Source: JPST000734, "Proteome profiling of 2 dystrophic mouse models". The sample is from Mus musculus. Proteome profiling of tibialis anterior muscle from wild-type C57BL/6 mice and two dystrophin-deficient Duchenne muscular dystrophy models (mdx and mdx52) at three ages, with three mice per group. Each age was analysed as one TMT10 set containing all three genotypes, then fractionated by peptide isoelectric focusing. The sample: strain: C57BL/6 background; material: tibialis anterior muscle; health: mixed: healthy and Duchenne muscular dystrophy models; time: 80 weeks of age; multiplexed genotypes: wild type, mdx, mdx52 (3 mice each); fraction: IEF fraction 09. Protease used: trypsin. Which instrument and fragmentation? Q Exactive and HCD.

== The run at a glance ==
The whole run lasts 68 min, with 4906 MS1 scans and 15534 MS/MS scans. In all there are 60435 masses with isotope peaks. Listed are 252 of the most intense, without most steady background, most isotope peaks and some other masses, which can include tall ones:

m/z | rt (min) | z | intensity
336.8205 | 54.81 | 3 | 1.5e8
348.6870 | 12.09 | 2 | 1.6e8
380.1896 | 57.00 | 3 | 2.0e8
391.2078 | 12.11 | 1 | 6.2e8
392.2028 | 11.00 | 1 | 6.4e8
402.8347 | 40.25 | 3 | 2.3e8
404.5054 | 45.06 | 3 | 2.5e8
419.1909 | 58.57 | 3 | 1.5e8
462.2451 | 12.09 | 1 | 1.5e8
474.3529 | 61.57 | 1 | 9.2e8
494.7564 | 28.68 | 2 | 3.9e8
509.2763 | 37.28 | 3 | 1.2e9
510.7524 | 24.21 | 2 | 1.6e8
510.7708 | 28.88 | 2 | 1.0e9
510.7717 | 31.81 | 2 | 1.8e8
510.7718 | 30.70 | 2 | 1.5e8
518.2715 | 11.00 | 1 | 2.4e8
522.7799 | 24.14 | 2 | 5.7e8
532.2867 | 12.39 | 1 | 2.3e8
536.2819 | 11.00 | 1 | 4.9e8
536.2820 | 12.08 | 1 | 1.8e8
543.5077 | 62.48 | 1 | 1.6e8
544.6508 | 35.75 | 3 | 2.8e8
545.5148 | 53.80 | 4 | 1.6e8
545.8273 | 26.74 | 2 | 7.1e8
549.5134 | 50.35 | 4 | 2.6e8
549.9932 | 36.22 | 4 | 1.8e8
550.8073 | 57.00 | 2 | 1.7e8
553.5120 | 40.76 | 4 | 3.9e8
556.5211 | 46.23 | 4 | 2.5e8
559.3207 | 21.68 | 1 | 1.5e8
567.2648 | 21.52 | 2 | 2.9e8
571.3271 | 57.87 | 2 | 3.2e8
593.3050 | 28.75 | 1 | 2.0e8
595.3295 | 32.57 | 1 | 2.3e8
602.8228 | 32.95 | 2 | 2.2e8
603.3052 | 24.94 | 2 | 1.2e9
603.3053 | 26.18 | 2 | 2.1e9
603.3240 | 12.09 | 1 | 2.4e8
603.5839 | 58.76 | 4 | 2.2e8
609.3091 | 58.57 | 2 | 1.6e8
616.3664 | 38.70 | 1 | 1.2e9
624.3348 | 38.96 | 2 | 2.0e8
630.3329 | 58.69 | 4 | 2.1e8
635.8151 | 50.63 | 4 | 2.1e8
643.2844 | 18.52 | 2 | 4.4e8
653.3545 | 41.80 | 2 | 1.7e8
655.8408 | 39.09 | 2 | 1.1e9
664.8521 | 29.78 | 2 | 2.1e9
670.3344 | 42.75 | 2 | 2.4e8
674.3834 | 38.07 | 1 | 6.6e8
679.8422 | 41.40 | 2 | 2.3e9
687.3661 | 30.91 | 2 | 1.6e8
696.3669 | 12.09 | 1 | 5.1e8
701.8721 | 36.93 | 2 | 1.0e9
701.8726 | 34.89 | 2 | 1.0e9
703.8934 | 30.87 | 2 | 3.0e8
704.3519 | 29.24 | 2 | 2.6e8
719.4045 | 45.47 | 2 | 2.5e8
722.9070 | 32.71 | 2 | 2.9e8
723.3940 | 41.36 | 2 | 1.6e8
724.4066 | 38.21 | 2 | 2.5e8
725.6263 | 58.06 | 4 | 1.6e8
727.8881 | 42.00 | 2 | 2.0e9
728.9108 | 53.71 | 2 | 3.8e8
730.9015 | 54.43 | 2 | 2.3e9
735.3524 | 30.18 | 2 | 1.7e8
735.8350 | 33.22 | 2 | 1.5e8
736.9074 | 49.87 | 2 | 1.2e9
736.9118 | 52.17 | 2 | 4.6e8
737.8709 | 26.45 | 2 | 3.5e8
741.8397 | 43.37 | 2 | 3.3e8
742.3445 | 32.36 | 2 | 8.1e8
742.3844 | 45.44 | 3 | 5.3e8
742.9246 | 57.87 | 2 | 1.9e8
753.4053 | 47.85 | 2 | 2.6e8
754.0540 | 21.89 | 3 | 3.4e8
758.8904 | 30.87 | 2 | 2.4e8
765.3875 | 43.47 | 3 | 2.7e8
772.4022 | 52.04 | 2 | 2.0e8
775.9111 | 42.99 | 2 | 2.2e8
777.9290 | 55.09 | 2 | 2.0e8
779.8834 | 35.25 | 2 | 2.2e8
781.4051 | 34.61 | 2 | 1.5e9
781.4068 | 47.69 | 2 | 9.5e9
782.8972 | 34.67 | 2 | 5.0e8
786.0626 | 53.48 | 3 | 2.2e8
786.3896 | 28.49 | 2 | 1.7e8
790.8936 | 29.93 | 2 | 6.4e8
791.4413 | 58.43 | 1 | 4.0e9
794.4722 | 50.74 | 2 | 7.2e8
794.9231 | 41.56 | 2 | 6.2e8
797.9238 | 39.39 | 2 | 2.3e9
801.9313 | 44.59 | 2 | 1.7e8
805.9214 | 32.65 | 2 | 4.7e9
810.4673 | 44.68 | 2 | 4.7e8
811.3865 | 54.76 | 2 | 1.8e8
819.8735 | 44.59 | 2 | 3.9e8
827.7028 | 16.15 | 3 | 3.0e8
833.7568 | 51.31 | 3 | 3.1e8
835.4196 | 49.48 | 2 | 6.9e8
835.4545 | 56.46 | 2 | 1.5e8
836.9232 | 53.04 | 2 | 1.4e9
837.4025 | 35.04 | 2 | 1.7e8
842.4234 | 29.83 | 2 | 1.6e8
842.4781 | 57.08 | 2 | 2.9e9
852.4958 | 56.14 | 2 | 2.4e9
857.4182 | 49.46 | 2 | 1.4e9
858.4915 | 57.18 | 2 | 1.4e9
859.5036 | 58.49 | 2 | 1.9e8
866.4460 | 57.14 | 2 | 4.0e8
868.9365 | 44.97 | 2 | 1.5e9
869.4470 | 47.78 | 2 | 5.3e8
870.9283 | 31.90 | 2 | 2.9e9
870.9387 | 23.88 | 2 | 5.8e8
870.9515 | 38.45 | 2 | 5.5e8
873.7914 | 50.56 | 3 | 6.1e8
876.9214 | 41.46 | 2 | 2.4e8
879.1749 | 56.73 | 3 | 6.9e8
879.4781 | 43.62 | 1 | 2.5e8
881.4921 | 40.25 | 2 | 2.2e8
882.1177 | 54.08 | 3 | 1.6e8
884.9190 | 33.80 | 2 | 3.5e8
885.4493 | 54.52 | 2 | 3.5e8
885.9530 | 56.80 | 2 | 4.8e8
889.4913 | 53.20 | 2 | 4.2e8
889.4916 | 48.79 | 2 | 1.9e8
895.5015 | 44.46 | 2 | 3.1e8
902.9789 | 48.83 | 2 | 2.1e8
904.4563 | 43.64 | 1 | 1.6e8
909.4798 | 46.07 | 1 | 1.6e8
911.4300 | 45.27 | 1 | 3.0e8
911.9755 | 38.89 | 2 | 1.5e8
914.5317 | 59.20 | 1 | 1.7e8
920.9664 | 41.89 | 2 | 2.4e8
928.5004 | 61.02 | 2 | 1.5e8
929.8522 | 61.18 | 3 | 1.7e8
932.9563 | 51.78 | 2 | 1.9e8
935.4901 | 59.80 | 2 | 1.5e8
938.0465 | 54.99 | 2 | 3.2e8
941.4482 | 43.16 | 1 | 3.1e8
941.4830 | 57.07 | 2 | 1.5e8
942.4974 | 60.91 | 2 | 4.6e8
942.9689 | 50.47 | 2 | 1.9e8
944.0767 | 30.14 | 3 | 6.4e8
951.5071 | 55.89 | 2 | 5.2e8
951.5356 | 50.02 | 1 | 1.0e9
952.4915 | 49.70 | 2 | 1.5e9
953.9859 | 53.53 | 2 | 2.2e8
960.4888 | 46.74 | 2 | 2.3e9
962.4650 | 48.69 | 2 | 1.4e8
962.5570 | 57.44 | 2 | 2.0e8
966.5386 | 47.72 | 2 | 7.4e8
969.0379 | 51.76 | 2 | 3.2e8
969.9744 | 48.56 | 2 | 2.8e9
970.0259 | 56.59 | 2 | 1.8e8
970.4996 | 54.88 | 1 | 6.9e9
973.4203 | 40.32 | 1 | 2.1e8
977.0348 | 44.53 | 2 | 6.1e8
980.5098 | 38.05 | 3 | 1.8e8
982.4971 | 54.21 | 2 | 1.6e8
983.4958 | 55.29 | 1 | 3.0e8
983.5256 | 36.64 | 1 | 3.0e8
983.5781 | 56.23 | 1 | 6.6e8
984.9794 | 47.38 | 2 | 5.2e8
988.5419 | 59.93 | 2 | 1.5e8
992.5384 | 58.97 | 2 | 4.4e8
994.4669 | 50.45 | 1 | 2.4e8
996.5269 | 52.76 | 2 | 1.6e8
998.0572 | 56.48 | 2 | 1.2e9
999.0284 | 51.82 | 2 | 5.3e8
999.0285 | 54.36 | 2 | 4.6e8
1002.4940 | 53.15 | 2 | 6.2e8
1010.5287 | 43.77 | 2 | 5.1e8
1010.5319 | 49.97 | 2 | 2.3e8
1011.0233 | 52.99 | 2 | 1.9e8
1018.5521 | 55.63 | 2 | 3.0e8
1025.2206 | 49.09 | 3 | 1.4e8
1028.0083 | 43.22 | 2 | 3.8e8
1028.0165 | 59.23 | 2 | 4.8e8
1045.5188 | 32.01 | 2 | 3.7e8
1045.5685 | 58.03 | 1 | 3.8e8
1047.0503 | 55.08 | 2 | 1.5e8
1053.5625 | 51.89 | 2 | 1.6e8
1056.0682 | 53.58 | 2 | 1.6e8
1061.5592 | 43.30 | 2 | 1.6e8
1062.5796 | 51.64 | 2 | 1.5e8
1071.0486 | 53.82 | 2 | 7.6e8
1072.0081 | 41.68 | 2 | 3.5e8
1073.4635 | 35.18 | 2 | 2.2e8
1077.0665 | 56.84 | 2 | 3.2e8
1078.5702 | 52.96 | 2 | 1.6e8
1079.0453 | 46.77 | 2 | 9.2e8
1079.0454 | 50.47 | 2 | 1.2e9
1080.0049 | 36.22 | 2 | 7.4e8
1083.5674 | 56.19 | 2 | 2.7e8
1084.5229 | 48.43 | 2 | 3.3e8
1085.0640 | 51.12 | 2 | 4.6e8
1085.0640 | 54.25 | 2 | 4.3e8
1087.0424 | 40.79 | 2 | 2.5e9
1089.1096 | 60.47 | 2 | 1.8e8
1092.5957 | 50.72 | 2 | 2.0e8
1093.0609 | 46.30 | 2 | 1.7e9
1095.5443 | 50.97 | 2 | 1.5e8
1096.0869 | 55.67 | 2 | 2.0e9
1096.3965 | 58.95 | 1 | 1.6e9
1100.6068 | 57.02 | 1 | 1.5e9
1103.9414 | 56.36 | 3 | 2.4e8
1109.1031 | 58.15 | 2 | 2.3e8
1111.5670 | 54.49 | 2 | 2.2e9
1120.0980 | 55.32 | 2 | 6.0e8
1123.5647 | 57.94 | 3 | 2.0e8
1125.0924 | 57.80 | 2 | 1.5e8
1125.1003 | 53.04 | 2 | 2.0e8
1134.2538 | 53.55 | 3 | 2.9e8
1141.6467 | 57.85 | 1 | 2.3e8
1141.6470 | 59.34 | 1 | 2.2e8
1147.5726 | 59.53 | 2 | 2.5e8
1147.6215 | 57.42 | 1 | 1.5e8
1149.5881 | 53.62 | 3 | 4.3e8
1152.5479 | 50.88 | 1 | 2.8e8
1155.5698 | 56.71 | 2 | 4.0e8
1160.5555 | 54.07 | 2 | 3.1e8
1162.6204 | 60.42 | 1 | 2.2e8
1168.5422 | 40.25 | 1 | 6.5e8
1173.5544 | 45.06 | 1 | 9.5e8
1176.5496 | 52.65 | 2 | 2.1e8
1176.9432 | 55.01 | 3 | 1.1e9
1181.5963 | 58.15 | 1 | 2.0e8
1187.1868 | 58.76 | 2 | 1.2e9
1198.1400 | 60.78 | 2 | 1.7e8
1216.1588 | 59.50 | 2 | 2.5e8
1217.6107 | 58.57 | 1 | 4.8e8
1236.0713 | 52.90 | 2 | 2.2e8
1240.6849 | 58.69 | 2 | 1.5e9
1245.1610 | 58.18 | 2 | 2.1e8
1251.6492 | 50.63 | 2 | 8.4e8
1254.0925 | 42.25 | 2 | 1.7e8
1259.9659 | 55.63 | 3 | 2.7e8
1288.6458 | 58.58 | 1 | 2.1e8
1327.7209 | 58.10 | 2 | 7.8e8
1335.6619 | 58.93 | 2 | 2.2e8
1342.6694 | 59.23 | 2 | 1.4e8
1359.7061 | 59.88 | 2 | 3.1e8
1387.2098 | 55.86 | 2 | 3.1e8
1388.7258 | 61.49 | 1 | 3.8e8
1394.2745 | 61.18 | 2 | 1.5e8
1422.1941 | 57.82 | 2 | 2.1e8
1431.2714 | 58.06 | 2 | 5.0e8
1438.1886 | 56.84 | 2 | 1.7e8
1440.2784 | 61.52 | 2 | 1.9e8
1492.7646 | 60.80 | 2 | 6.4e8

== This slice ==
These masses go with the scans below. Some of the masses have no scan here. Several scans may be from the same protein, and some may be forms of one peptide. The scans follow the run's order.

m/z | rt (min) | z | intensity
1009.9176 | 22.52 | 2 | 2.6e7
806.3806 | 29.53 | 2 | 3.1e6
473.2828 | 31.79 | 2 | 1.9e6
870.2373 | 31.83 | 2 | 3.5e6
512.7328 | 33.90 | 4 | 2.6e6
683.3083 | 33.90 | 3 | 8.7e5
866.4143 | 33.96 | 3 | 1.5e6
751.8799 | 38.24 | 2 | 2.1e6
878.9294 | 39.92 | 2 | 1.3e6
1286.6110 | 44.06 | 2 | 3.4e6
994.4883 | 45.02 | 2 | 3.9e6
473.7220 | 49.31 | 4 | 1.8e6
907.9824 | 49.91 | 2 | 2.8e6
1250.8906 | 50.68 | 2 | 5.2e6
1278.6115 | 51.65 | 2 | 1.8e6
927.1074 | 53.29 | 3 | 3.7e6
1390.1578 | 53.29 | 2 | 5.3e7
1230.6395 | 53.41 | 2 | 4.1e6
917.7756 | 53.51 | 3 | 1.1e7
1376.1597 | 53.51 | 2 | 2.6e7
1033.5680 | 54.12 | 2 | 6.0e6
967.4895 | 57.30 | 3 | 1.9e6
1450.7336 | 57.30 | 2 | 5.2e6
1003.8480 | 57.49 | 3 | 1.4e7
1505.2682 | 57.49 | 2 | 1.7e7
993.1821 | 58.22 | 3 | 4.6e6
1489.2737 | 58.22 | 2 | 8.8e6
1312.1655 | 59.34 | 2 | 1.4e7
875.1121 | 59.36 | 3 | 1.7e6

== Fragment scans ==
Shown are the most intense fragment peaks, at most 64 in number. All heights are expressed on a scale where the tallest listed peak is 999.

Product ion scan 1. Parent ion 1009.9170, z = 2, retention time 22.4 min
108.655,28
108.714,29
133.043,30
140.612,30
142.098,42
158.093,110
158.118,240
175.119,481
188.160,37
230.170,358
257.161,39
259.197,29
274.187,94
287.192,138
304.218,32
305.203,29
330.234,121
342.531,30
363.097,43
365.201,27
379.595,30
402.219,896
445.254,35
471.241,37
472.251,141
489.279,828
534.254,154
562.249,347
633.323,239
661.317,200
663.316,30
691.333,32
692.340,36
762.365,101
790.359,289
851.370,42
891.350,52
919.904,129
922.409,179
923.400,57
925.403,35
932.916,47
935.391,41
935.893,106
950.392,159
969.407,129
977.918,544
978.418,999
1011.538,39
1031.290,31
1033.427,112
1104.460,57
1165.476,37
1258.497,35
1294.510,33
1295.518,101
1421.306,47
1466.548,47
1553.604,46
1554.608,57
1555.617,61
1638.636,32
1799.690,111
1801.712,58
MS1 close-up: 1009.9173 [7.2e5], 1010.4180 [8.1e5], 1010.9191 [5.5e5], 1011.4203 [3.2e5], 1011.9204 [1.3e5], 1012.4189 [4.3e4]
Peptide: (tmt)-GDC(cam)VEC(cam)M(ox)AC(cam)SDNTVR
ID confidence: very strong
Protein: Mannose-6-phosphate isomerase (Mpi, Q924M7)
Explained peaks: {"133.043": "Imm-C(cam)", "158.093": "y1-NH3", "175.119": "y1", "230.170": "cleaved tag", "257.161": "y2-NH3", "259.197": "a1", "274.187": "y2", "287.192": "b1", "363.097": "int(C(cam)SD)", "402.219": "b2", "472.251": "y4-NH3", "489.279": "y4", "534.254": "a3", "562.249": "b3", "633.323": "a4", "661.317": "b4", "691.333": "y6", "762.365": "a5", "790.359": "b5", "851.370": "y7", "922.409": "y8", "950.392": "b6", "977.918": "p-CH4SO^2", "978.418": "p-CH4SO^2 13C", "1033.427": "b7-CH4SO", "1104.460": "b8-CH4SO", "1165.476": "y10-CH4SO", "1294.510": "y11-CH4SO", "1466.548": "b11-CH4SO"}

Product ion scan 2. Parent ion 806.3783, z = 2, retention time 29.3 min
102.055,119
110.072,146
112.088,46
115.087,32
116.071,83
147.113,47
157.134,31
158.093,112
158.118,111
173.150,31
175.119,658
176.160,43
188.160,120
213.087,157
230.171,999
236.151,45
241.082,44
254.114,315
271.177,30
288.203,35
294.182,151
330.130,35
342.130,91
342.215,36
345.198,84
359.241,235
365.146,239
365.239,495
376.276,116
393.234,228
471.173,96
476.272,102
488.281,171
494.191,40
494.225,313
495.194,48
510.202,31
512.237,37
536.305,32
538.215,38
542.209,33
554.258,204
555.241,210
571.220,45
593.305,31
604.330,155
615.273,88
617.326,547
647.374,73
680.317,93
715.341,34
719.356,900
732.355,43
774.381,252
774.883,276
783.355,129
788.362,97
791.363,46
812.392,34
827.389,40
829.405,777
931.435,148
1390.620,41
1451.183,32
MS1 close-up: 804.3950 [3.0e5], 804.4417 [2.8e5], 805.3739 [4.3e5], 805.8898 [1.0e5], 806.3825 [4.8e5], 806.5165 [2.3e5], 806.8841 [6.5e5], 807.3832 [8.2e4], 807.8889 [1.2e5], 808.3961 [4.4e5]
Peptide: (tmt)-YM(ox)QDPDEEALR
ID confidence: very strong
Protein: LIM domain-binding protein 3 (Ldb3, Q9JKS4)
Explained peaks: {"102.055": "Imm-E", "112.088": "Imm-R-NH3", "158.093": "y1-NH3", "175.119": "y1", "230.171": "cleaved tag", "271.177": "y2-NH3", "288.203": "y2", "330.130": "int(EEA)", "342.130": "int(PDE)", "342.215": "y3-NH3", "359.241": "y3", "365.239": "a1", "393.234": "b1", "471.173": "int(PDEE)", "476.272": "b2-CH4SO", "488.281": "y4", "542.209": "int(PDEEA)", "604.330": "b3-CH4SO", "617.326": "y5", "719.356": "b4-CH4SO", "732.355": "y6", "774.381": "p-CH4SO^2", "774.883": "p-CH4SO^2 13C", "783.355": "b4", "829.405": "y7", "931.435": "b6-CH4SO"}

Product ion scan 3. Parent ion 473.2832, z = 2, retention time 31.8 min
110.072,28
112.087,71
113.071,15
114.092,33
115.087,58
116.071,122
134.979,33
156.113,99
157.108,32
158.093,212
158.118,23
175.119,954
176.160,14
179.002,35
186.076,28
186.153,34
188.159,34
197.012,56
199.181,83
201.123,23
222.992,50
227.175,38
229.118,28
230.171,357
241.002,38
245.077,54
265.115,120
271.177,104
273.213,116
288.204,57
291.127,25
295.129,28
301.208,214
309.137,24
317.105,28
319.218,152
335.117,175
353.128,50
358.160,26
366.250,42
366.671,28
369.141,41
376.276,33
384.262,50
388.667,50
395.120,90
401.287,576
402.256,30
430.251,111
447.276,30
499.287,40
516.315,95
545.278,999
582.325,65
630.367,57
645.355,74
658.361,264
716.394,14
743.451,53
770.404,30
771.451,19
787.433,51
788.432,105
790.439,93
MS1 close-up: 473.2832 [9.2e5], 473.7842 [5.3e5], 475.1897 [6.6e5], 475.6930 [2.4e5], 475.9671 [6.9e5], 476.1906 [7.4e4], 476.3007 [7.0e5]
Peptide: not identified

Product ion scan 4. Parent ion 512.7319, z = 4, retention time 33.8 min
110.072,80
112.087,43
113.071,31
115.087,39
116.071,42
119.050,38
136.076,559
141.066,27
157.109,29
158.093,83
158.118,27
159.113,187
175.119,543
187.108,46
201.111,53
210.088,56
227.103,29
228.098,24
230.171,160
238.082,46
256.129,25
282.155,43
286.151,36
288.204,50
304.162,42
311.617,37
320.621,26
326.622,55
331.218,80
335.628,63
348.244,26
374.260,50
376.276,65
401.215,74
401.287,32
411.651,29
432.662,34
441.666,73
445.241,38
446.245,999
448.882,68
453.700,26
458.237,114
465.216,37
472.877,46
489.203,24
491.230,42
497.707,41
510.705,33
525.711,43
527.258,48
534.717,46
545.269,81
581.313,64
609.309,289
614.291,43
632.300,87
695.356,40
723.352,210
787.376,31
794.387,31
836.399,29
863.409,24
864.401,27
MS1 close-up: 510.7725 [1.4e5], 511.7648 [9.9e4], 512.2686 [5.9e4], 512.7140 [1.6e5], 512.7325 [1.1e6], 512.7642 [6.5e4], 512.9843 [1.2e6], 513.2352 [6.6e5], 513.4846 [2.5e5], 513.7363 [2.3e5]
Peptide: (tmt)-TDYNASVSVPDSSGPER + a calcium ion in place of two protons (+37.947 Da) (site open)
ID confidence: strong
Protein: Heterogeneous nuclear ribonucleoprotein K (Hnrnpk, P61979)
Explained peaks: {"112.087": "Imm-R-NH3", "136.076": "Imm-Y", "157.109": "y1-H2O", "158.093": "y1-NH3", "159.113": "int(SV-CO)", "175.119": "y1", "187.108": "int(SV)", "201.111": "y3^2", "227.103": "int(PE)", "230.171": "cleaved tag", "286.151": "y2-H2O", "304.162": "y2", "331.218": "b1", "401.215": "y3", "432.662": "y8-H2O^2", "441.666": "y8^2", "446.245": "b2", "458.237": "y4", "525.711": "y10-H2O^2", "527.258": "y5-H2O", "534.717": "y10^2", "545.269": "y5", "581.313": "a3", "609.309": "b3", "614.291": "y6-H2O", "632.300": "y6", "695.356": "a4", "723.352": "b4", "794.387": "b5", "863.409": "b6-H2O", "864.401": "b6-NH3"}

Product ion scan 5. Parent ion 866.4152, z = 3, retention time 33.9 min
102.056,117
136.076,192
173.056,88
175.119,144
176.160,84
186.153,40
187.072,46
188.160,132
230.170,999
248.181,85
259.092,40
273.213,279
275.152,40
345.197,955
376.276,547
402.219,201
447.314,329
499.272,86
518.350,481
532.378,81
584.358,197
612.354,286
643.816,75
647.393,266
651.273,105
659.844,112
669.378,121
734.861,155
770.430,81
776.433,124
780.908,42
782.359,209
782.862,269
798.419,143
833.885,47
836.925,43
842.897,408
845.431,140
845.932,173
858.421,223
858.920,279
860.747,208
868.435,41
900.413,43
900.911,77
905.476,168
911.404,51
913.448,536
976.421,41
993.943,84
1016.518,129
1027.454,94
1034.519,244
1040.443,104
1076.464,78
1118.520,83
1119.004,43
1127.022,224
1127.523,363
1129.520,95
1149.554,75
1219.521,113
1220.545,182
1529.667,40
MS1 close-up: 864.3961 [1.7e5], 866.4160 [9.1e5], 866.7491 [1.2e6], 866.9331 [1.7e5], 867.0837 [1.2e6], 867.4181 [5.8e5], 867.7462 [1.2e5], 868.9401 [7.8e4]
Peptide: (tmt)-DGPLGEDSERYDEEEEAAK(tmt)
ID confidence: very strong
Protein: Glycogen [starch] synthase, muscle (Gys1, Q9Z1E4)
Explained peaks: {"102.056": "Imm-E", "136.076": "Imm-Y", "187.072": "int(GE)", "230.170": "cleaved tag", "259.092": "int(EE)", "345.197": "b1", "376.276": "y1", "402.219": "b2", "447.314": "y2", "499.272": "b3", "518.350": "y3", "584.358": "a4", "612.354": "b4", "647.393": "y4", "669.378": "b5", "734.861": "y10^2", "770.430": "a6", "776.433": "y5", "782.359": "b12^2", "782.862": "b12^2 13C", "798.419": "b6", "833.885": "y12-H2O^2", "842.897": "y12^2", "900.413": "y13^2", "900.911": "y13^2 13C", "905.476": "y6", "911.404": "b14^2", "913.448": "b7", "1016.518": "y7-H2O", "1034.519": "y7", "1040.443": "b16^2", "1127.022": "y18^2", "1127.523": "y18^2 13C", "1129.520": "b9", "1149.554": "y8"}

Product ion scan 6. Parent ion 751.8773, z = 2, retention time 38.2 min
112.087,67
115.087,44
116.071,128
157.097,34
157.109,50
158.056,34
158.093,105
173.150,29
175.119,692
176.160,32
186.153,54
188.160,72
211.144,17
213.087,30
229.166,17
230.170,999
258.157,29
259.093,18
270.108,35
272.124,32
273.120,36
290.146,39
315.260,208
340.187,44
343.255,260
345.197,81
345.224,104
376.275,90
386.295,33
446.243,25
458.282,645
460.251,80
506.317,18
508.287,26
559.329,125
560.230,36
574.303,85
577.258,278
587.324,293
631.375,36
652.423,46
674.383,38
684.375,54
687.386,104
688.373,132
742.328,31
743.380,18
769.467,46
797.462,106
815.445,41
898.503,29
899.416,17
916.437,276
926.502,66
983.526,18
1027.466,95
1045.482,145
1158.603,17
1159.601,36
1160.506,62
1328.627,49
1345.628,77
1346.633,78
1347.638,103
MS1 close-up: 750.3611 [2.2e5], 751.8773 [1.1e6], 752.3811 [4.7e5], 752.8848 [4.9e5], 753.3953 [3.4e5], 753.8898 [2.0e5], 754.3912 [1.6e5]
Peptide: (tmt)-IDEPLEGSE(me)DR
ID confidence: strong
Protein: Heterogeneous nuclear ribonucleoprotein K (Hnrnpk, P61979)
Explained peaks: {"112.087": "Imm-R-NH3", "157.109": "y1-H2O", "158.093": "y1-NH3", "175.119": "y1", "211.144": "int(PL)", "230.170": "cleaved tag", "259.093": "int(E(me)D)", "273.120": "y2-NH3", "290.146": "y2", "315.260": "a1", "340.187": "int(EPL)", "343.255": "b1", "458.282": "b2", "559.329": "a3", "560.230": "y5-NH3", "577.258": "y5", "587.324": "b3", "684.375": "b4", "769.467": "a5", "797.462": "b5", "898.503": "a6", "899.416": "y8-NH3", "916.437": "y8", "926.502": "b6", "983.526": "b7", "1027.466": "y9-H2O", "1045.482": "y9", "1160.506": "y10"}

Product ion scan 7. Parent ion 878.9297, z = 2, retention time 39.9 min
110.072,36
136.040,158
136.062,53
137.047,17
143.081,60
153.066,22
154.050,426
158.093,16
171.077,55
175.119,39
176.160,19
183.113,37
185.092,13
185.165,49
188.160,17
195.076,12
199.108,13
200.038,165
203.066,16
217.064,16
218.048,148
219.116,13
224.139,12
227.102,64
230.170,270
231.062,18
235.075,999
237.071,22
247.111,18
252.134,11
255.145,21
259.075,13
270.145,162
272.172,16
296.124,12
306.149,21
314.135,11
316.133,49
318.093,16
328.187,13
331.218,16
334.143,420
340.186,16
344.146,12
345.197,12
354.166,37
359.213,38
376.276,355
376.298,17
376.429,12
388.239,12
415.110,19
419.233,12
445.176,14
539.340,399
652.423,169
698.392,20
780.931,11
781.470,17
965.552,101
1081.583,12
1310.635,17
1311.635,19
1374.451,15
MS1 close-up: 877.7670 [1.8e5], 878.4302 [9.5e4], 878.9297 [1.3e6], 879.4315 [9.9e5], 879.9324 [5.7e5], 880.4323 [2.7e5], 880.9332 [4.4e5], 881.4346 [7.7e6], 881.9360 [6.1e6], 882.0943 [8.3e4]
Peptide: SM(ox)VLDDDSPEIYK(tmt)
ID confidence: very strong
Protein: Nexilin (Nexn, Q7TPW1)
Explained peaks: {"171.077": "b2-CH4SO", "185.092": "int(SP)", "199.108": "int(PE-CO)", "203.066": "int(DS)", "217.064": "b2-H2O", "219.116": "int(M(ox)V-CO)", "227.102": "int(PE)", "230.170": "cleaved tag", "231.062": "int(DD)", "235.075": "b2", "247.111": "int(M(ox)V)", "270.145": "b3-CH4SO", "296.124": "int(SPE-H2O)", "306.149": "a3", "314.135": "int(SPE)", "316.133": "b3-H2O", "318.093": "int(DDS)", "328.187": "int(VLD)", "334.143": "b3", "340.186": "int(PEI)", "344.146": "int(LDD)", "376.276": "y1", "539.340": "y2", "652.423": "y3", "781.470": "y4", "965.552": "y6", "1310.635": "y9", "1311.635": "y9 13C"}

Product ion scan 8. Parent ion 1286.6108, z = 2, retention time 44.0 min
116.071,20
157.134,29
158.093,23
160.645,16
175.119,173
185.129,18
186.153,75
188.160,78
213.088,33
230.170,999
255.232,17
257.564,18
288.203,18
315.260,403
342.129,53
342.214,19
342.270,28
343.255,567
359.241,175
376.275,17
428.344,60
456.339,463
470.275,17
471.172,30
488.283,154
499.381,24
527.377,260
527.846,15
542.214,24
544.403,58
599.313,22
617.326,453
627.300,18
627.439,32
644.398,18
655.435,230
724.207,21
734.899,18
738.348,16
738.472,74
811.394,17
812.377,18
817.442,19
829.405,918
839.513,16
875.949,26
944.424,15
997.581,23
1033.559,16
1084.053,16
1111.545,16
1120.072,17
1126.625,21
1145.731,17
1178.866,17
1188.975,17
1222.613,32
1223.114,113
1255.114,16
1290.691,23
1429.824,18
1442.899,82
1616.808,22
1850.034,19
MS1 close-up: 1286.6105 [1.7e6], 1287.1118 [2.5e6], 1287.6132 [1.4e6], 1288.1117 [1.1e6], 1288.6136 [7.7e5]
Relative to scan 2, this peptide measures about 960.46 Da heavier. Recurring here: that scan's y1, y2, y3, y4, y5 and y7.
Peptide: (tmt)-ILAQM(ox)TGTEYM(ox)QDPDEEALR
ID confidence: very strong
Protein: LIM domain-binding protein 3 (Ldb3, Q9JKS4)
Explained peaks: {"157.134": "int(LA-CO)", "158.093": "y1-NH3", "175.119": "y1", "185.129": "int(LA)", "213.088": "int(DP)", "230.170": "cleaved tag", "288.203": "y2", "315.260": "a1", "342.129": "int(PDE)", "342.214": "y3-NH3", "343.255": "b1", "359.241": "y3", "428.344": "a2", "456.339": "b2", "470.275": "y4-H2O", "471.172": "int(PDEE)", "488.283": "y4", "499.381": "a3", "527.377": "b3", "542.214": "int(PDEEA)", "599.313": "y5-H2O", "617.326": "y5", "627.439": "a4", "655.435": "b4", "738.472": "b5-CH4SO", "811.394": "y7-H2O", "812.377": "y7-NH3", "829.405": "y7", "1126.625": "b9-CH4SO"}

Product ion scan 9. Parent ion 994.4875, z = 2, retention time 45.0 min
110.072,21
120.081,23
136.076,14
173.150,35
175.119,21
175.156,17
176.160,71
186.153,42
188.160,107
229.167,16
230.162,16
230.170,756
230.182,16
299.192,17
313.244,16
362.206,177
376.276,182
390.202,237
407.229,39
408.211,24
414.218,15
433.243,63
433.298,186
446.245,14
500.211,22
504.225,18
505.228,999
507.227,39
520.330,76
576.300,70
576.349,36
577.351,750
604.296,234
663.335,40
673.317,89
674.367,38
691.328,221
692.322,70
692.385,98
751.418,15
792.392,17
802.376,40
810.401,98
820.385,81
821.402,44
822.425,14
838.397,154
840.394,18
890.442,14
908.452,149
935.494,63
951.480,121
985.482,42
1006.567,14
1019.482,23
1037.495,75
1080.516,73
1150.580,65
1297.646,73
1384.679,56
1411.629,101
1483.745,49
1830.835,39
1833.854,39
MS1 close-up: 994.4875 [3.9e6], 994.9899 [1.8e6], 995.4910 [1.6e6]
Peptide: (tmt)-C(cam)DVSFLESEDGSGK(tmt)
ID confidence: very strong
Protein: Hexokinase-2 (Hk2, O08528)
Explained peaks: {"120.081": "Imm-F", "230.170": "cleaved tag", "362.206": "a1", "376.276": "y1", "390.202": "b1", "433.298": "y2", "505.228": "b2", "520.330": "y3", "576.300": "a3", "577.351": "y4", "604.296": "b3", "663.335": "a4", "673.317": "b4-H2O", "674.367": "y5-H2O", "691.328": "b4", "692.385": "y5", "810.401": "a5", "820.385": "b5-H2O", "838.397": "b5", "890.442": "y7-H2O", "908.452": "y7", "951.480": "b6", "985.482": "p-H2O^2", "1019.482": "y8-H2O", "1037.495": "y8", "1080.516": "b7", "1150.580": "y9", "1297.646": "y10", "1384.679": "y11", "1411.629": "b10", "1483.745": "y12"}

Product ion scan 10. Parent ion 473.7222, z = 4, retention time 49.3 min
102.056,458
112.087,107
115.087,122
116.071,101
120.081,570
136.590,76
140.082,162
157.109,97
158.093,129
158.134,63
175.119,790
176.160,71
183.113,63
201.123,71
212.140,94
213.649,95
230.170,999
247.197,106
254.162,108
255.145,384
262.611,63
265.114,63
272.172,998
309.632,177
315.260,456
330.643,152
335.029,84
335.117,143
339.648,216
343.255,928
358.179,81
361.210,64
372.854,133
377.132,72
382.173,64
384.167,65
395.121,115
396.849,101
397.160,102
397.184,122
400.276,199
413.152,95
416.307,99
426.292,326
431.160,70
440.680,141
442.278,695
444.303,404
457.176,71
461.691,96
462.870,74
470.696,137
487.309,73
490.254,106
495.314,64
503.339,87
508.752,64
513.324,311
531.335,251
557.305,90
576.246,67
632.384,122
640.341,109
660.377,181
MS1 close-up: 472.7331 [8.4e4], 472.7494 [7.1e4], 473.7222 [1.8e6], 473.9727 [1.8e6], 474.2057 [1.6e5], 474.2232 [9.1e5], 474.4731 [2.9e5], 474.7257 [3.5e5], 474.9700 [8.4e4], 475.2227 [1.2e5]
Peptide: (tmt)-LTSEEVFDM(ox)DGIPR, carrying a calcium ion in place of two protons (+37.947 Da) at an undetermined site
ID confidence: strong
Protein: Serine/threonine-protein phosphatase 2B catalytic subunit beta isoform (Ppp3cb, P48453)
Explained peaks: {"102.056": "Imm-E", "112.087": "Imm-R-NH3", "120.081": "Imm-F", "136.590": "y2^2", "157.109": "y1-H2O", "158.093": "y1-NH3", "175.119": "y1", "230.170": "cleaved tag", "254.162": "y2-H2O", "255.145": "y2-NH3", "272.172": "y2", "315.260": "a1", "343.255": "b1", "416.307": "a2", "426.292": "b2-H2O", "442.278": "y4", "444.303": "b2", "503.339": "a3", "513.324": "b3-H2O", "531.335": "b3", "632.384": "a4", "660.377": "b4"}

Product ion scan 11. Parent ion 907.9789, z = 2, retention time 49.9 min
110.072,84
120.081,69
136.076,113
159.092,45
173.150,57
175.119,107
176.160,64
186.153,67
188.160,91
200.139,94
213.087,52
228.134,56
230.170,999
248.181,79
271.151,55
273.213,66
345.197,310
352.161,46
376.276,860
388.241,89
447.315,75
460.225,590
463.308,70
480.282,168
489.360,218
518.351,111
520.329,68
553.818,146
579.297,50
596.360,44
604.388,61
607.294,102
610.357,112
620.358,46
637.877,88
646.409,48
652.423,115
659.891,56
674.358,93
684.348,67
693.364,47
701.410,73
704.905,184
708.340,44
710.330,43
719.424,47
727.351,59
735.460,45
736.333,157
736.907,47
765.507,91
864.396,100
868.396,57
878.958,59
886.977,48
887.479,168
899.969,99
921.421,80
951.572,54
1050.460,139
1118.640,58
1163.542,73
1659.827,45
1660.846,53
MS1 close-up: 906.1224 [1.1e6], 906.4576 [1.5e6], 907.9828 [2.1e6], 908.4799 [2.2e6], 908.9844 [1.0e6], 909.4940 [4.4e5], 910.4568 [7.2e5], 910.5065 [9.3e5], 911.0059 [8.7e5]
Peptide: (tmt)-N(deam)DFEQGELYLK(tmt)
ID confidence: strong
Protein: Serine beta-lactamase-like protein LACTB, mitochondrial (Lactb, Q9EP89)
Explained peaks: {"120.081": "Imm-F", "136.076": "Imm-Y", "230.170": "cleaved tag", "345.197": "b1", "376.276": "y1", "460.225": "b2", "489.360": "y2", "579.297": "a3", "607.294": "b3", "652.423": "y3", "708.340": "a4", "736.333": "b4", "765.507": "y4", "864.396": "b5", "921.421": "b6", "951.572": "y6", "1050.460": "b7", "1163.542": "b8"}

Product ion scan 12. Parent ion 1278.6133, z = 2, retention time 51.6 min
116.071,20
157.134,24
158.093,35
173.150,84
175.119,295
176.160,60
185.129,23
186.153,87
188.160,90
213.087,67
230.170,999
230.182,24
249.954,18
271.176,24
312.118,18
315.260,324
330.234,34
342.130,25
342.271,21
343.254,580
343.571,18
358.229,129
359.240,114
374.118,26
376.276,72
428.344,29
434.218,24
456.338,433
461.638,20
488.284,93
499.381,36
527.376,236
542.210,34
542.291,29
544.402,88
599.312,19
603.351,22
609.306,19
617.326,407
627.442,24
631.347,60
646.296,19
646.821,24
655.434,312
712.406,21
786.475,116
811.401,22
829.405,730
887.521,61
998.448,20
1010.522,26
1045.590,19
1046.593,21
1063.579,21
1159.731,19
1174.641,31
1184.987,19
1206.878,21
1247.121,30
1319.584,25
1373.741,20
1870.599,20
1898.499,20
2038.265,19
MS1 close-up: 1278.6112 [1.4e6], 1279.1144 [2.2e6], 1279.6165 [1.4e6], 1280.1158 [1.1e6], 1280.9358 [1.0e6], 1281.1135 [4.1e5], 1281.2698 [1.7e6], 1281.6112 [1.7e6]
Relative to scan 8, this peptide measures about 15.99 Da lighter. Shared peaks include scan 8's b2, b3, b4, y1, y3, y4, y5 and y7.
Peptide: (tmt)-ILAQMTGTEYM(ox)QDPDEEALR
ID confidence: very strong
Protein: LIM domain-binding protein 3 (Ldb3, Q9JKS4)
Explained peaks: {"157.134": "int(LA-CO)", "158.093": "y1-NH3", "175.119": "y1", "185.129": "int(LA)", "213.087": "int(DP)", "230.170": "cleaved tag", "271.176": "y2-NH3", "315.260": "a1", "342.130": "int(PDE)", "343.254": "b1", "359.240": "y3", "374.118": "int(DEE)", "428.344": "a2", "456.338": "b2", "488.284": "y4", "499.381": "a3", "527.376": "b3", "542.210": "int(PDEEA)", "599.312": "y5-H2O", "617.326": "y5", "627.442": "a4", "655.434": "b4", "786.475": "b5", "811.401": "y7-H2O", "829.405": "y7", "887.521": "b6", "1045.590": "b8", "1046.593": "b8 13C", "1174.641": "b9"}

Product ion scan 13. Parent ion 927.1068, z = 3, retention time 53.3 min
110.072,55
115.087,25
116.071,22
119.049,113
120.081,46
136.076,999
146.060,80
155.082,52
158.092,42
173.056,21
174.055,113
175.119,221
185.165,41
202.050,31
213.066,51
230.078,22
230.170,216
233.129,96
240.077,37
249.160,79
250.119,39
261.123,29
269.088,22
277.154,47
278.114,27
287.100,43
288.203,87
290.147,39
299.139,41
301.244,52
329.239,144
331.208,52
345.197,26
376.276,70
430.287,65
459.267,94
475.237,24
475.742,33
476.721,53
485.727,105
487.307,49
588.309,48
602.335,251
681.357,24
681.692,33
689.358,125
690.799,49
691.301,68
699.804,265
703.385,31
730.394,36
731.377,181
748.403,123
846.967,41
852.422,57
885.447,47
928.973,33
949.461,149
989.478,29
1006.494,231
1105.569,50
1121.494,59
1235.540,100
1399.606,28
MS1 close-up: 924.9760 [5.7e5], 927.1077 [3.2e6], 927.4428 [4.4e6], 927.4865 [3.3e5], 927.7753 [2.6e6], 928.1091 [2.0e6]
Peptide: (tmt)-VTGDEW(diox)GDNYYLVGPYTEQGVR
ID confidence: strong
Protein: Glycogen [starch] synthase, muscle (Gys1, Q9Z1E4)
Explained peaks: {"136.076": "Imm-Y", "155.082": "int(GP)", "158.092": "y1-NH3", "173.056": "int(GD)", "175.119": "y1", "230.078": "int(DN)", "230.170": "cleaved tag", "233.129": "int(PY-CO)", "249.160": "int(YL-CO)", "250.119": "int(NY-CO)", "261.123": "int(PY)", "277.154": "int(YL)", "278.114": "int(NY)", "287.100": "int(GDN)", "301.244": "a1", "329.239": "b1", "331.208": "y3", "430.287": "b2", "459.267": "y4", "475.237": "y8^2", "487.307": "b3", "588.309": "y5", "602.335": "b4", "689.358": "y6", "703.385": "a5", "731.377": "b5", "852.422": "y7", "989.478": "y9-NH3", "1006.494": "y9", "1105.569": "y10", "1121.494": "b8", "1235.540": "b9"}

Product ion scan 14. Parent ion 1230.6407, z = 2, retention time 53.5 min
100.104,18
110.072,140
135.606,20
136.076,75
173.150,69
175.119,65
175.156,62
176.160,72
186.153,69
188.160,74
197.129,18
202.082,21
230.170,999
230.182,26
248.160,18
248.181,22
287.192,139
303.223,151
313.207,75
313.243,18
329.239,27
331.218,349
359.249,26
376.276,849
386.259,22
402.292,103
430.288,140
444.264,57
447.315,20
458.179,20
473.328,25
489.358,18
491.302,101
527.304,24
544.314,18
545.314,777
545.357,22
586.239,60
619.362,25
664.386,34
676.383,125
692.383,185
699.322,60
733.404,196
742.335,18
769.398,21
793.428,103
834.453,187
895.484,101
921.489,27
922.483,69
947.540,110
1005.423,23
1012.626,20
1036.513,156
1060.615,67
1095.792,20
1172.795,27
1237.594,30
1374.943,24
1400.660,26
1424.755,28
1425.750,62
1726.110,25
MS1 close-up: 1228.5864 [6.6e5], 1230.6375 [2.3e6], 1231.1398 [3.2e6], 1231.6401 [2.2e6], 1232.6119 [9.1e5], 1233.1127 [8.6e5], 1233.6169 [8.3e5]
Peptide: (tmt)-TVDFTQDSNYLLTGGQDK(tmt)
ID confidence: very strong
Protein: Serine-threonine kinase receptor-associated protein (Strap, Q9Z1Z2)
Explained peaks: {"136.076": "Imm-Y", "202.082": "int(SN)", "230.170": "cleaved tag", "303.223": "a1", "331.218": "b1", "359.249": "y1-NH3", "376.276": "y1", "402.292": "a2", "430.288": "b2", "491.302": "y2", "527.304": "b3-H2O", "545.314": "b3", "619.362": "y3", "664.386": "a4", "676.383": "y4", "692.383": "b4", "733.404": "y5", "793.428": "b5", "834.453": "y6", "921.489": "b6", "947.540": "y7", "1036.513": "b7", "1060.615": "y8", "1237.594": "b9", "1400.660": "b10", "1424.755": "y11"}

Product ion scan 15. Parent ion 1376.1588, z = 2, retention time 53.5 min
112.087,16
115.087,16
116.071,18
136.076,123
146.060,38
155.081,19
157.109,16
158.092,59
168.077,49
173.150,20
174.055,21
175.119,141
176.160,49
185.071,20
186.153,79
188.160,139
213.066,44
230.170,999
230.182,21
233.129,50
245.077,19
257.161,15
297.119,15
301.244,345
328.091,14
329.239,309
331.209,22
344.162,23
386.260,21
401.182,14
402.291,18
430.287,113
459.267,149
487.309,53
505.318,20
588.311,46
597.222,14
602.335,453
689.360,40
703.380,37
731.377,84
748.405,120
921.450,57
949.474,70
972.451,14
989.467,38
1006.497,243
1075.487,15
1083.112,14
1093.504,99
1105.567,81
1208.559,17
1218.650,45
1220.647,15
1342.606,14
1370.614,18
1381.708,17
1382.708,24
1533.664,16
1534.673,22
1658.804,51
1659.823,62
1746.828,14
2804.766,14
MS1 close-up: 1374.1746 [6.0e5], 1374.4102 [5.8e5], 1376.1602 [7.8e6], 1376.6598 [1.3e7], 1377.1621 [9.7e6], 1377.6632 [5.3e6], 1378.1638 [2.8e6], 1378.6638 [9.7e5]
Compared with scan 13, this peptide measures about 28.00 Da lighter. The peaks in common include scan 13's b5, y1, y3, y4, y5, y6, y9 and y10. Moved by the same mass: scan 13's b8 to 1093.504.
Peptide: (tmt)-VTGDEW(kyn)GDNYYLVGPYTEQGVR
ID confidence: strong
Protein: Glycogen [starch] synthase, muscle (Gys1, Q9Z1E4)
Explained peaks: {"112.087": "Imm-R-NH3", "136.076": "Imm-Y", "155.081": "int(GP)", "157.109": "y1-H2O", "158.092": "y1-NH3", "175.119": "y1", "230.170": "cleaved tag", "245.077": "int(DE)", "257.161": "y2-NH3", "301.244": "a1", "329.239": "b1", "331.209": "y3", "402.291": "a2", "430.287": "b2", "459.267": "y4", "487.309": "b3", "588.311": "y5", "602.335": "b4", "689.360": "y6", "703.380": "a5", "731.377": "b5", "921.450": "b6", "949.474": "y8", "989.467": "y9-NH3", "1006.497": "y9", "1075.487": "y18^2", "1093.504": "b8", "1105.567": "y10", "1218.650": "y11", "1342.606": "a10", "1370.614": "b10", "1381.708": "y12", "1382.708": "y12 13C", "1533.664": "b11", "1534.673": "b11 13C", "1658.804": "y14"}

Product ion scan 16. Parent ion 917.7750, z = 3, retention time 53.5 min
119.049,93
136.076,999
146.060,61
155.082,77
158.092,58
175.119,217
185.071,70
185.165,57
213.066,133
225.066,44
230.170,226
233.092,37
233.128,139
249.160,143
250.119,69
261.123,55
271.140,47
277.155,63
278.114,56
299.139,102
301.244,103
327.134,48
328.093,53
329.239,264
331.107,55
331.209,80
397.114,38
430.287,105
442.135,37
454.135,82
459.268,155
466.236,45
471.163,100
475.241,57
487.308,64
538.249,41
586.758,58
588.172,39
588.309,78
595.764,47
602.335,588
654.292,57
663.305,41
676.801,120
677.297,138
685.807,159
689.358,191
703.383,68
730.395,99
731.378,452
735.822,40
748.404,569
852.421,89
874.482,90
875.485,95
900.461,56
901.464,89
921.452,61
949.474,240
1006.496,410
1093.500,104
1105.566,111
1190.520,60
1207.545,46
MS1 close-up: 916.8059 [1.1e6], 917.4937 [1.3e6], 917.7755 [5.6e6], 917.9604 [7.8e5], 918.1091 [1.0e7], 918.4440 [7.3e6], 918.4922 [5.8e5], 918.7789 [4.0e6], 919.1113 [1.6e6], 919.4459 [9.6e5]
Same neutral mass as scan 15, in a different charge state and at about the same time. The peaks in common include scan 15's y1, y3, y4, y5, y6, y8, y9 and y10.
Peptide: (tmt)-VTGDEW(kyn)GDNYYLVGPYTEQGVR
ID confidence: strong
Protein: Glycogen [starch] synthase, muscle (Gys1, Q9Z1E4)
Explained peaks: {"136.076": "Imm-Y", "155.082": "int(GP)", "158.092": "y1-NH3", "175.119": "y1", "230.170": "cleaved tag", "233.128": "int(PY-CO)", "249.160": "int(YL-CO)", "250.119": "int(NY-CO)", "261.123": "int(PY)", "277.155": "int(YL)", "278.114": "int(NY)", "299.139": "int(YY-CO)", "301.244": "a1", "327.134": "int(YY)", "329.239": "b1", "331.209": "y3", "430.287": "b2", "459.268": "y4", "466.236": "y8-H2O^2", "475.241": "y8^2", "487.308": "b3", "588.309": "y5", "602.335": "b4", "689.358": "y6", "703.383": "a5", "731.378": "b5", "852.421": "y7", "921.452": "b6", "949.474": "y8", "1006.496": "y9", "1093.500": "b8", "1105.566": "y10", "1190.520": "b9-NH3", "1207.545": "b9"}

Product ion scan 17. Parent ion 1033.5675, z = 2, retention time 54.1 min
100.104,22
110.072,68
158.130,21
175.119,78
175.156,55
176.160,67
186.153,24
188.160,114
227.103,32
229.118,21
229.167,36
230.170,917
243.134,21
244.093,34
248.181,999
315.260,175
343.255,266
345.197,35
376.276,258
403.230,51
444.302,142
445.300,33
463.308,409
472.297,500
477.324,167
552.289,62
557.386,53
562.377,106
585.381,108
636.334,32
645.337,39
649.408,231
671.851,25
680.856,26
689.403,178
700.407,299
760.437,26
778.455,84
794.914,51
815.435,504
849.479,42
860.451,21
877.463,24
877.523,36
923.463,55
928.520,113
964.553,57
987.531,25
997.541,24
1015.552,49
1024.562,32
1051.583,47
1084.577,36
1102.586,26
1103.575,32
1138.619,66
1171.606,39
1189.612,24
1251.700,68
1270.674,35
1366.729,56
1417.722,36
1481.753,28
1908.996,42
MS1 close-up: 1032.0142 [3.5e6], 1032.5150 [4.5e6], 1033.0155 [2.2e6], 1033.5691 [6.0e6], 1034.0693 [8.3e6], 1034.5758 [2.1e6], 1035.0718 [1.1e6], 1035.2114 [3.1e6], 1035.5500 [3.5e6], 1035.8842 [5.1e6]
Peptide: (tmt)-LEIDDLSSSVESVSK(tmt)
ID confidence: very strong
Protein: Myosin-3 (Myh3, P13541)
Explained peaks: {"229.118": "int(ID)", "230.170": "cleaved tag", "243.134": "int(EI)", "315.260": "a1", "343.255": "b1", "376.276": "y1", "444.302": "a2", "445.300": "y2-H2O", "463.308": "y2", "472.297": "b2", "557.386": "a3", "562.377": "y3", "585.381": "b3", "649.408": "y4", "700.407": "b4", "760.437": "y5-H2O", "778.455": "y5", "815.435": "b5", "877.523": "y6", "928.520": "b6", "964.553": "y7", "997.541": "b7-H2O", "1015.552": "b7", "1024.562": "p-H2O^2", "1051.583": "y8", "1084.577": "b8-H2O", "1102.586": "b8", "1138.619": "y9", "1171.606": "b9-H2O", "1189.612": "b9", "1251.700": "y10", "1270.674": "b10-H2O", "1366.729": "y11", "1417.722": "b11", "1481.753": "y12"}

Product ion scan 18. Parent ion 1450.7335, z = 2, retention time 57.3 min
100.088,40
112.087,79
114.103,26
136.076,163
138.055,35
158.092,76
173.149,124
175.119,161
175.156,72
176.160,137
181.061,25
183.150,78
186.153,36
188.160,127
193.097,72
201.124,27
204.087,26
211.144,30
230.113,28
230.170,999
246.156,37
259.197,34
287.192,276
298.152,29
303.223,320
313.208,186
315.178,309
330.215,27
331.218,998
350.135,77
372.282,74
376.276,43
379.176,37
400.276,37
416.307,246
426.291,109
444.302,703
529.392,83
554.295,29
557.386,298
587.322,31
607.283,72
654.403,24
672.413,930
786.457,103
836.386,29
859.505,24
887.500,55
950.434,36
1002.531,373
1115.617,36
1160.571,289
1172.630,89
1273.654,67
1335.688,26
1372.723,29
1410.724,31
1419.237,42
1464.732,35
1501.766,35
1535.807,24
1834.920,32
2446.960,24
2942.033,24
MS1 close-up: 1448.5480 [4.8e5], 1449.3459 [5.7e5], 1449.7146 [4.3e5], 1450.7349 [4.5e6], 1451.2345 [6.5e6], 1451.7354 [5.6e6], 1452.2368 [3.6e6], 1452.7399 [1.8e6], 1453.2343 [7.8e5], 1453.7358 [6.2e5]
Peptide: (tmt)-TIIDNTDLGYEVLPINTQYEGM(ox)R
ID confidence: very strong
Protein: Mitochondrial outer membrane protein SLC25A46 (Slc25a46, Q9CQS4)
Explained peaks: {"112.087": "Imm-R-NH3", "136.076": "Imm-Y", "158.092": "y1-NH3", "175.119": "y1", "183.150": "int(LP-CO)", "211.144": "int(LP)", "230.113": "int(TQ)", "230.170": "cleaved tag", "303.223": "a1", "315.178": "y3-CH4SO", "331.218": "b1", "350.135": "int(GYE)", "379.176": "y3", "416.307": "a2", "426.291": "b2-H2O", "444.302": "b2", "529.392": "a3", "554.295": "int(PINTQ)", "557.386": "b3", "607.283": "y5-CH4SO", "654.403": "b4-H2O", "672.413": "b4", "786.457": "b5", "836.386": "y7-CH4SO", "859.505": "a6", "887.500": "b6", "950.434": "y8-CH4SO", "1002.531": "b7", "1115.617": "b8", "1160.571": "y10-CH4SO", "1172.630": "b9", "1273.654": "y11-CH4SO", "1372.723": "y12-CH4SO", "1464.732": "b11", "1501.766": "y13-CH4SO"}

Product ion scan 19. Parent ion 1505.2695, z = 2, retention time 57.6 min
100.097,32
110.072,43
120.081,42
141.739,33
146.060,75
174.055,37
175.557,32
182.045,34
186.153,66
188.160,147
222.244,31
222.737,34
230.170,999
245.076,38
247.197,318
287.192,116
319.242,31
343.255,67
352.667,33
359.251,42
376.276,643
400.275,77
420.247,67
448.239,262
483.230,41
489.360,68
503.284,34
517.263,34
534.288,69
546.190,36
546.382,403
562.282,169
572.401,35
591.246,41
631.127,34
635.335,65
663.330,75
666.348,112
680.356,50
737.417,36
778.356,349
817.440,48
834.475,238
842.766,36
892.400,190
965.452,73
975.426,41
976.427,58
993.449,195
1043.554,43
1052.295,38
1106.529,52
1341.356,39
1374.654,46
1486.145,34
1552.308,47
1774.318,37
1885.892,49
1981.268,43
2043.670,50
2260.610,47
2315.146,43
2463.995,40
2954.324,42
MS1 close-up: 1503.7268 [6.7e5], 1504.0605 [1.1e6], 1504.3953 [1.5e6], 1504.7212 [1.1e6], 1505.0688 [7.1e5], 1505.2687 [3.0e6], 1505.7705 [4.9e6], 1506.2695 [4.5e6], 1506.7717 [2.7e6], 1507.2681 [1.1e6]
Peptide: (tmt)-W(diox)NTDNTLGTEIAIEDQIC(cam)QGLK(tmt)
ID confidence: strong
Protein: Non-selective voltage-gated ion channel VDAC2 (Vdac2, Q60930)
Explained peaks: {"230.170": "cleaved tag", "245.076": "int(ED)", "359.251": "y1-NH3", "376.276": "y1", "420.247": "a1", "448.239": "b1", "489.360": "y2", "534.288": "a2", "546.382": "y3", "562.282": "b2", "635.335": "a3", "663.330": "b3", "778.356": "b4", "817.440": "y5-NH3", "834.475": "y5", "892.400": "b5", "965.452": "a6", "976.427": "b6-NH3", "993.449": "b6", "1106.529": "b7"}

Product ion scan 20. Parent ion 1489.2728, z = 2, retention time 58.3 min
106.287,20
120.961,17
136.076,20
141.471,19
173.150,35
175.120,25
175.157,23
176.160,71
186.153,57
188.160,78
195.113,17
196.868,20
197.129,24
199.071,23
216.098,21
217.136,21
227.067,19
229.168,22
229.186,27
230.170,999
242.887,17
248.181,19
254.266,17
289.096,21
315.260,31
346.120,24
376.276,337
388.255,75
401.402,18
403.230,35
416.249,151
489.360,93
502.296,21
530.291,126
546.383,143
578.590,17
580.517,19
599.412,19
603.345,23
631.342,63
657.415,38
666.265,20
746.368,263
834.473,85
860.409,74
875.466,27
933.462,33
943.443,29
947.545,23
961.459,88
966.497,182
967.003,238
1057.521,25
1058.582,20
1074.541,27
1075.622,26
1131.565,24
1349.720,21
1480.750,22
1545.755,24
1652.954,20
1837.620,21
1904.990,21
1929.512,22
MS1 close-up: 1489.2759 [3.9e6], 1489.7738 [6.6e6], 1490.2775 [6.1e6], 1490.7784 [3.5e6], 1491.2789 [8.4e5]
Against scan 19, the neutral mass is about 31.99 Da lighter. Shared peaks include that scan's y1, y2, y3 and y5. Shifted by that mass: scan 19's b1 to 416.249, b2 to 530.291, b3 to 631.342, b4 to 746.368, b5 to 860.409.
Peptide: (tmt)-WNTDNTLGTEIAIEDQIC(cam)QGLK(tmt)
ID confidence: very strong
Protein: Non-selective voltage-gated ion channel VDAC2 (Vdac2, Q60930)
Explained peaks: {"216.098": "int(NT)", "230.170": "cleaved tag", "289.096": "int(C(cam)Q)", "346.120": "int(C(cam)QG)", "376.276": "y1", "388.255": "a1", "416.249": "b1", "489.360": "y2", "502.296": "a2", "530.291": "b2", "546.383": "y3", "603.345": "a3", "631.342": "b3", "657.415": "y4-NH3", "746.368": "b4", "834.473": "y5", "860.409": "b5", "933.462": "a6", "943.443": "b6-H2O", "961.459": "b6", "1057.521": "b7-NH3", "1058.582": "y7-NH3", "1074.541": "b7", "1075.622": "y7", "1131.565": "b8", "1480.750": "p-NH3^2"}

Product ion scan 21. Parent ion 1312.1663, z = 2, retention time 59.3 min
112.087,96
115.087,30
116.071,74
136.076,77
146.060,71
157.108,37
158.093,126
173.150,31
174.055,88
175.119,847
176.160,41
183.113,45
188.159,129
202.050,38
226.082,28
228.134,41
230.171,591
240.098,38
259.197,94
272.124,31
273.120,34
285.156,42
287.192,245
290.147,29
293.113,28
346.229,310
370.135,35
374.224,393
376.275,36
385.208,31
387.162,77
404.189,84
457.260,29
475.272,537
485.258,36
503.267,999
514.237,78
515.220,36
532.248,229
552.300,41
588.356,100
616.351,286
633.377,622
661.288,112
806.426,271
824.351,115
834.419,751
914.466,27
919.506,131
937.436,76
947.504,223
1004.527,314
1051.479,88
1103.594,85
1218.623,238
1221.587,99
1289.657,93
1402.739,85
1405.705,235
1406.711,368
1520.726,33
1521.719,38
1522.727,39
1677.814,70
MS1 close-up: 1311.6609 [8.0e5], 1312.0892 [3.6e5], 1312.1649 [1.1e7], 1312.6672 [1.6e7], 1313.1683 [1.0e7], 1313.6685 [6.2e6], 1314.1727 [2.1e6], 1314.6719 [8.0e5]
Peptide: (tmt)-GSELW(diox)LGVDALGLNIYEQNDR
ID confidence: strong
Protein: Moesin (Msn, P26041)
Explained peaks: {"112.087": "Imm-R-NH3", "136.076": "Imm-Y", "157.108": "y1-H2O", "158.093": "y1-NH3", "175.119": "y1", "228.134": "int(LN)", "230.171": "cleaved tag", "259.197": "a1", "272.124": "int(GVD)", "273.120": "y2-NH3", "285.156": "int(GLN)", "287.192": "b1", "290.147": "y2", "293.113": "int(YE)", "346.229": "a2", "374.224": "b2", "385.208": "int(LGVD)", "387.162": "y3-NH3", "404.189": "y3", "475.272": "a3", "485.258": "b3-H2O", "503.267": "b3", "514.237": "y4-H2O", "515.220": "y4-NH3", "532.248": "y4", "588.356": "a4", "616.351": "b4", "661.288": "y5", "806.426": "a5", "824.351": "y6", "834.419": "b5", "919.506": "a6", "937.436": "y7", "947.504": "b6", "1004.527": "b7", "1051.479": "y8", "1103.594": "b8", "1218.623": "b9", "1221.587": "y10", "1289.657": "b10", "1402.739": "b11", "1405.705": "y12", "1406.711": "y12 13C", "1520.726": "y13", "1521.719": "y13 13C", "1522.727": "y13 13C2"}

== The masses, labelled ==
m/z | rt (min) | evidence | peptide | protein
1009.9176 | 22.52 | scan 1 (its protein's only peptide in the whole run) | (tmt)-GDC(cam)VEC(cam)M(ox)AC(cam)SDNTVR | Mpi (rests on one peptide)
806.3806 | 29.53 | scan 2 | (tmt)-YM(ox)QDPDEEALR | Ldb3
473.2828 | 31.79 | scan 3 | unknown | -
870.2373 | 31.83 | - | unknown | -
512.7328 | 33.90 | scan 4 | (tmt)-TDYNASVSVPDSSGPER, carrying a calcium ion in place of two protons (+37.947 Da) at an undetermined site | Hnrnpk
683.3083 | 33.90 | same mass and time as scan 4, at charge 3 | (tmt)-TDYNASVSVPDSSGPER + a calcium ion in place of two protons (+37.947 Da) (site open) | Hnrnpk
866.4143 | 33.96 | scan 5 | (tmt)-DGPLGEDSERYDEEEEAAK(tmt) | Gys1
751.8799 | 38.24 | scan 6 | (tmt)-IDEPLEGSE(me)DR | Hnrnpk
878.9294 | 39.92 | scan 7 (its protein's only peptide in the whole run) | SM(ox)VLDDDSPEIYK(tmt) | Nexn (rests on one peptide)
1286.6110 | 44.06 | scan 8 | (tmt)-ILAQM(ox)TGTEYM(ox)QDPDEEALR | Ldb3
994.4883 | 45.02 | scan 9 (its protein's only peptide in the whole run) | (tmt)-C(cam)DVSFLESEDGSGK(tmt) | Hk2 (rests on one peptide)
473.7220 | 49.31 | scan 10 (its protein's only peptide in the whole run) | (tmt)-LTSEEVFDM(ox)DGIPR + a calcium ion in place of two protons (+37.947 Da) (site open) | Ppp3cb (rests on one peptide)
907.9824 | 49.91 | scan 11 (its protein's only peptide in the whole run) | (tmt)-N(deam)DFEQGELYLK(tmt) | Lactb (rests on one peptide)
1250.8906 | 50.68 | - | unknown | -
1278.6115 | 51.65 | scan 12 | (tmt)-ILAQMTGTEYM(ox)QDPDEEALR | Ldb3
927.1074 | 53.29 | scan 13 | (tmt)-VTGDEW(diox)GDNYYLVGPYTEQGVR | Gys1
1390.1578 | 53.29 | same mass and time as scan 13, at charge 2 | (tmt)-VTGDEW(diox)GDNYYLVGPYTEQGVR | Gys1
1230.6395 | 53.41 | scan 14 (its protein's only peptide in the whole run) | (tmt)-TVDFTQDSNYLLTGGQDK(tmt) | Strap (rests on one peptide)
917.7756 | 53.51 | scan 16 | (tmt)-VTGDEW(kyn)GDNYYLVGPYTEQGVR | Gys1
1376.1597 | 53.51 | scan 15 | (tmt)-VTGDEW(kyn)GDNYYLVGPYTEQGVR | Gys1
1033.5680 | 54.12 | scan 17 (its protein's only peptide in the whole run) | (tmt)-LEIDDLSSSVESVSK(tmt) | Myh3 (rests on one peptide)
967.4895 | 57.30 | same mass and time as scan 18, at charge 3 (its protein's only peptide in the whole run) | (tmt)-TIIDNTDLGYEVLPINTQYEGM(ox)R | Slc25a46 (rests on one peptide)
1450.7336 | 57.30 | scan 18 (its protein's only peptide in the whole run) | (tmt)-TIIDNTDLGYEVLPINTQYEGM(ox)R | Slc25a46 (rests on one peptide)
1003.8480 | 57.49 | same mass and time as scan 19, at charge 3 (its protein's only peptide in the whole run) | (tmt)-W(diox)NTDNTLGTEIAIEDQIC(cam)QGLK(tmt) | Vdac2 (rests on one peptide)
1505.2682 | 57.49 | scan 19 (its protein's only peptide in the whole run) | (tmt)-W(diox)NTDNTLGTEIAIEDQIC(cam)QGLK(tmt) | Vdac2 (rests on one peptide)
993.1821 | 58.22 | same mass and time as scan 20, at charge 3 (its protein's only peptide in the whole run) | (tmt)-WNTDNTLGTEIAIEDQIC(cam)QGLK(tmt) | Vdac2 (rests on one peptide)
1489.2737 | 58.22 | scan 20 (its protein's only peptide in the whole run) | (tmt)-WNTDNTLGTEIAIEDQIC(cam)QGLK(tmt) | Vdac2 (rests on one peptide)
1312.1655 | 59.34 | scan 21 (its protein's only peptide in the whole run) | (tmt)-GSELW(diox)LGVDALGLNIYEQNDR | Msn (rests on one peptide)
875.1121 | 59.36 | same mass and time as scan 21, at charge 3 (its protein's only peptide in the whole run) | (tmt)-GSELW(diox)LGVDALGLNIYEQNDR | Msn (rests on one peptide)

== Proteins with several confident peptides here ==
- Scans 2, 8 and 12: 2 peptides of LIM domain-binding protein 3 (Ldb3, Q9JKS4). These scans cover residues 274-293 of its 723 residues.
- Scans 4 and 6: 2 peptides of Heterogeneous nuclear ribonucleoprotein K (Hnrnpk, P61979). These scans cover residues 70-86 and 423-433 of its 463 residues.
- Scans 5, 13, 15 and 16: 2 peptides of Glycogen [starch] synthase, muscle (Gys1, Q9Z1E4). These scans cover residues 53-74 and 665-683 of its 738 residues.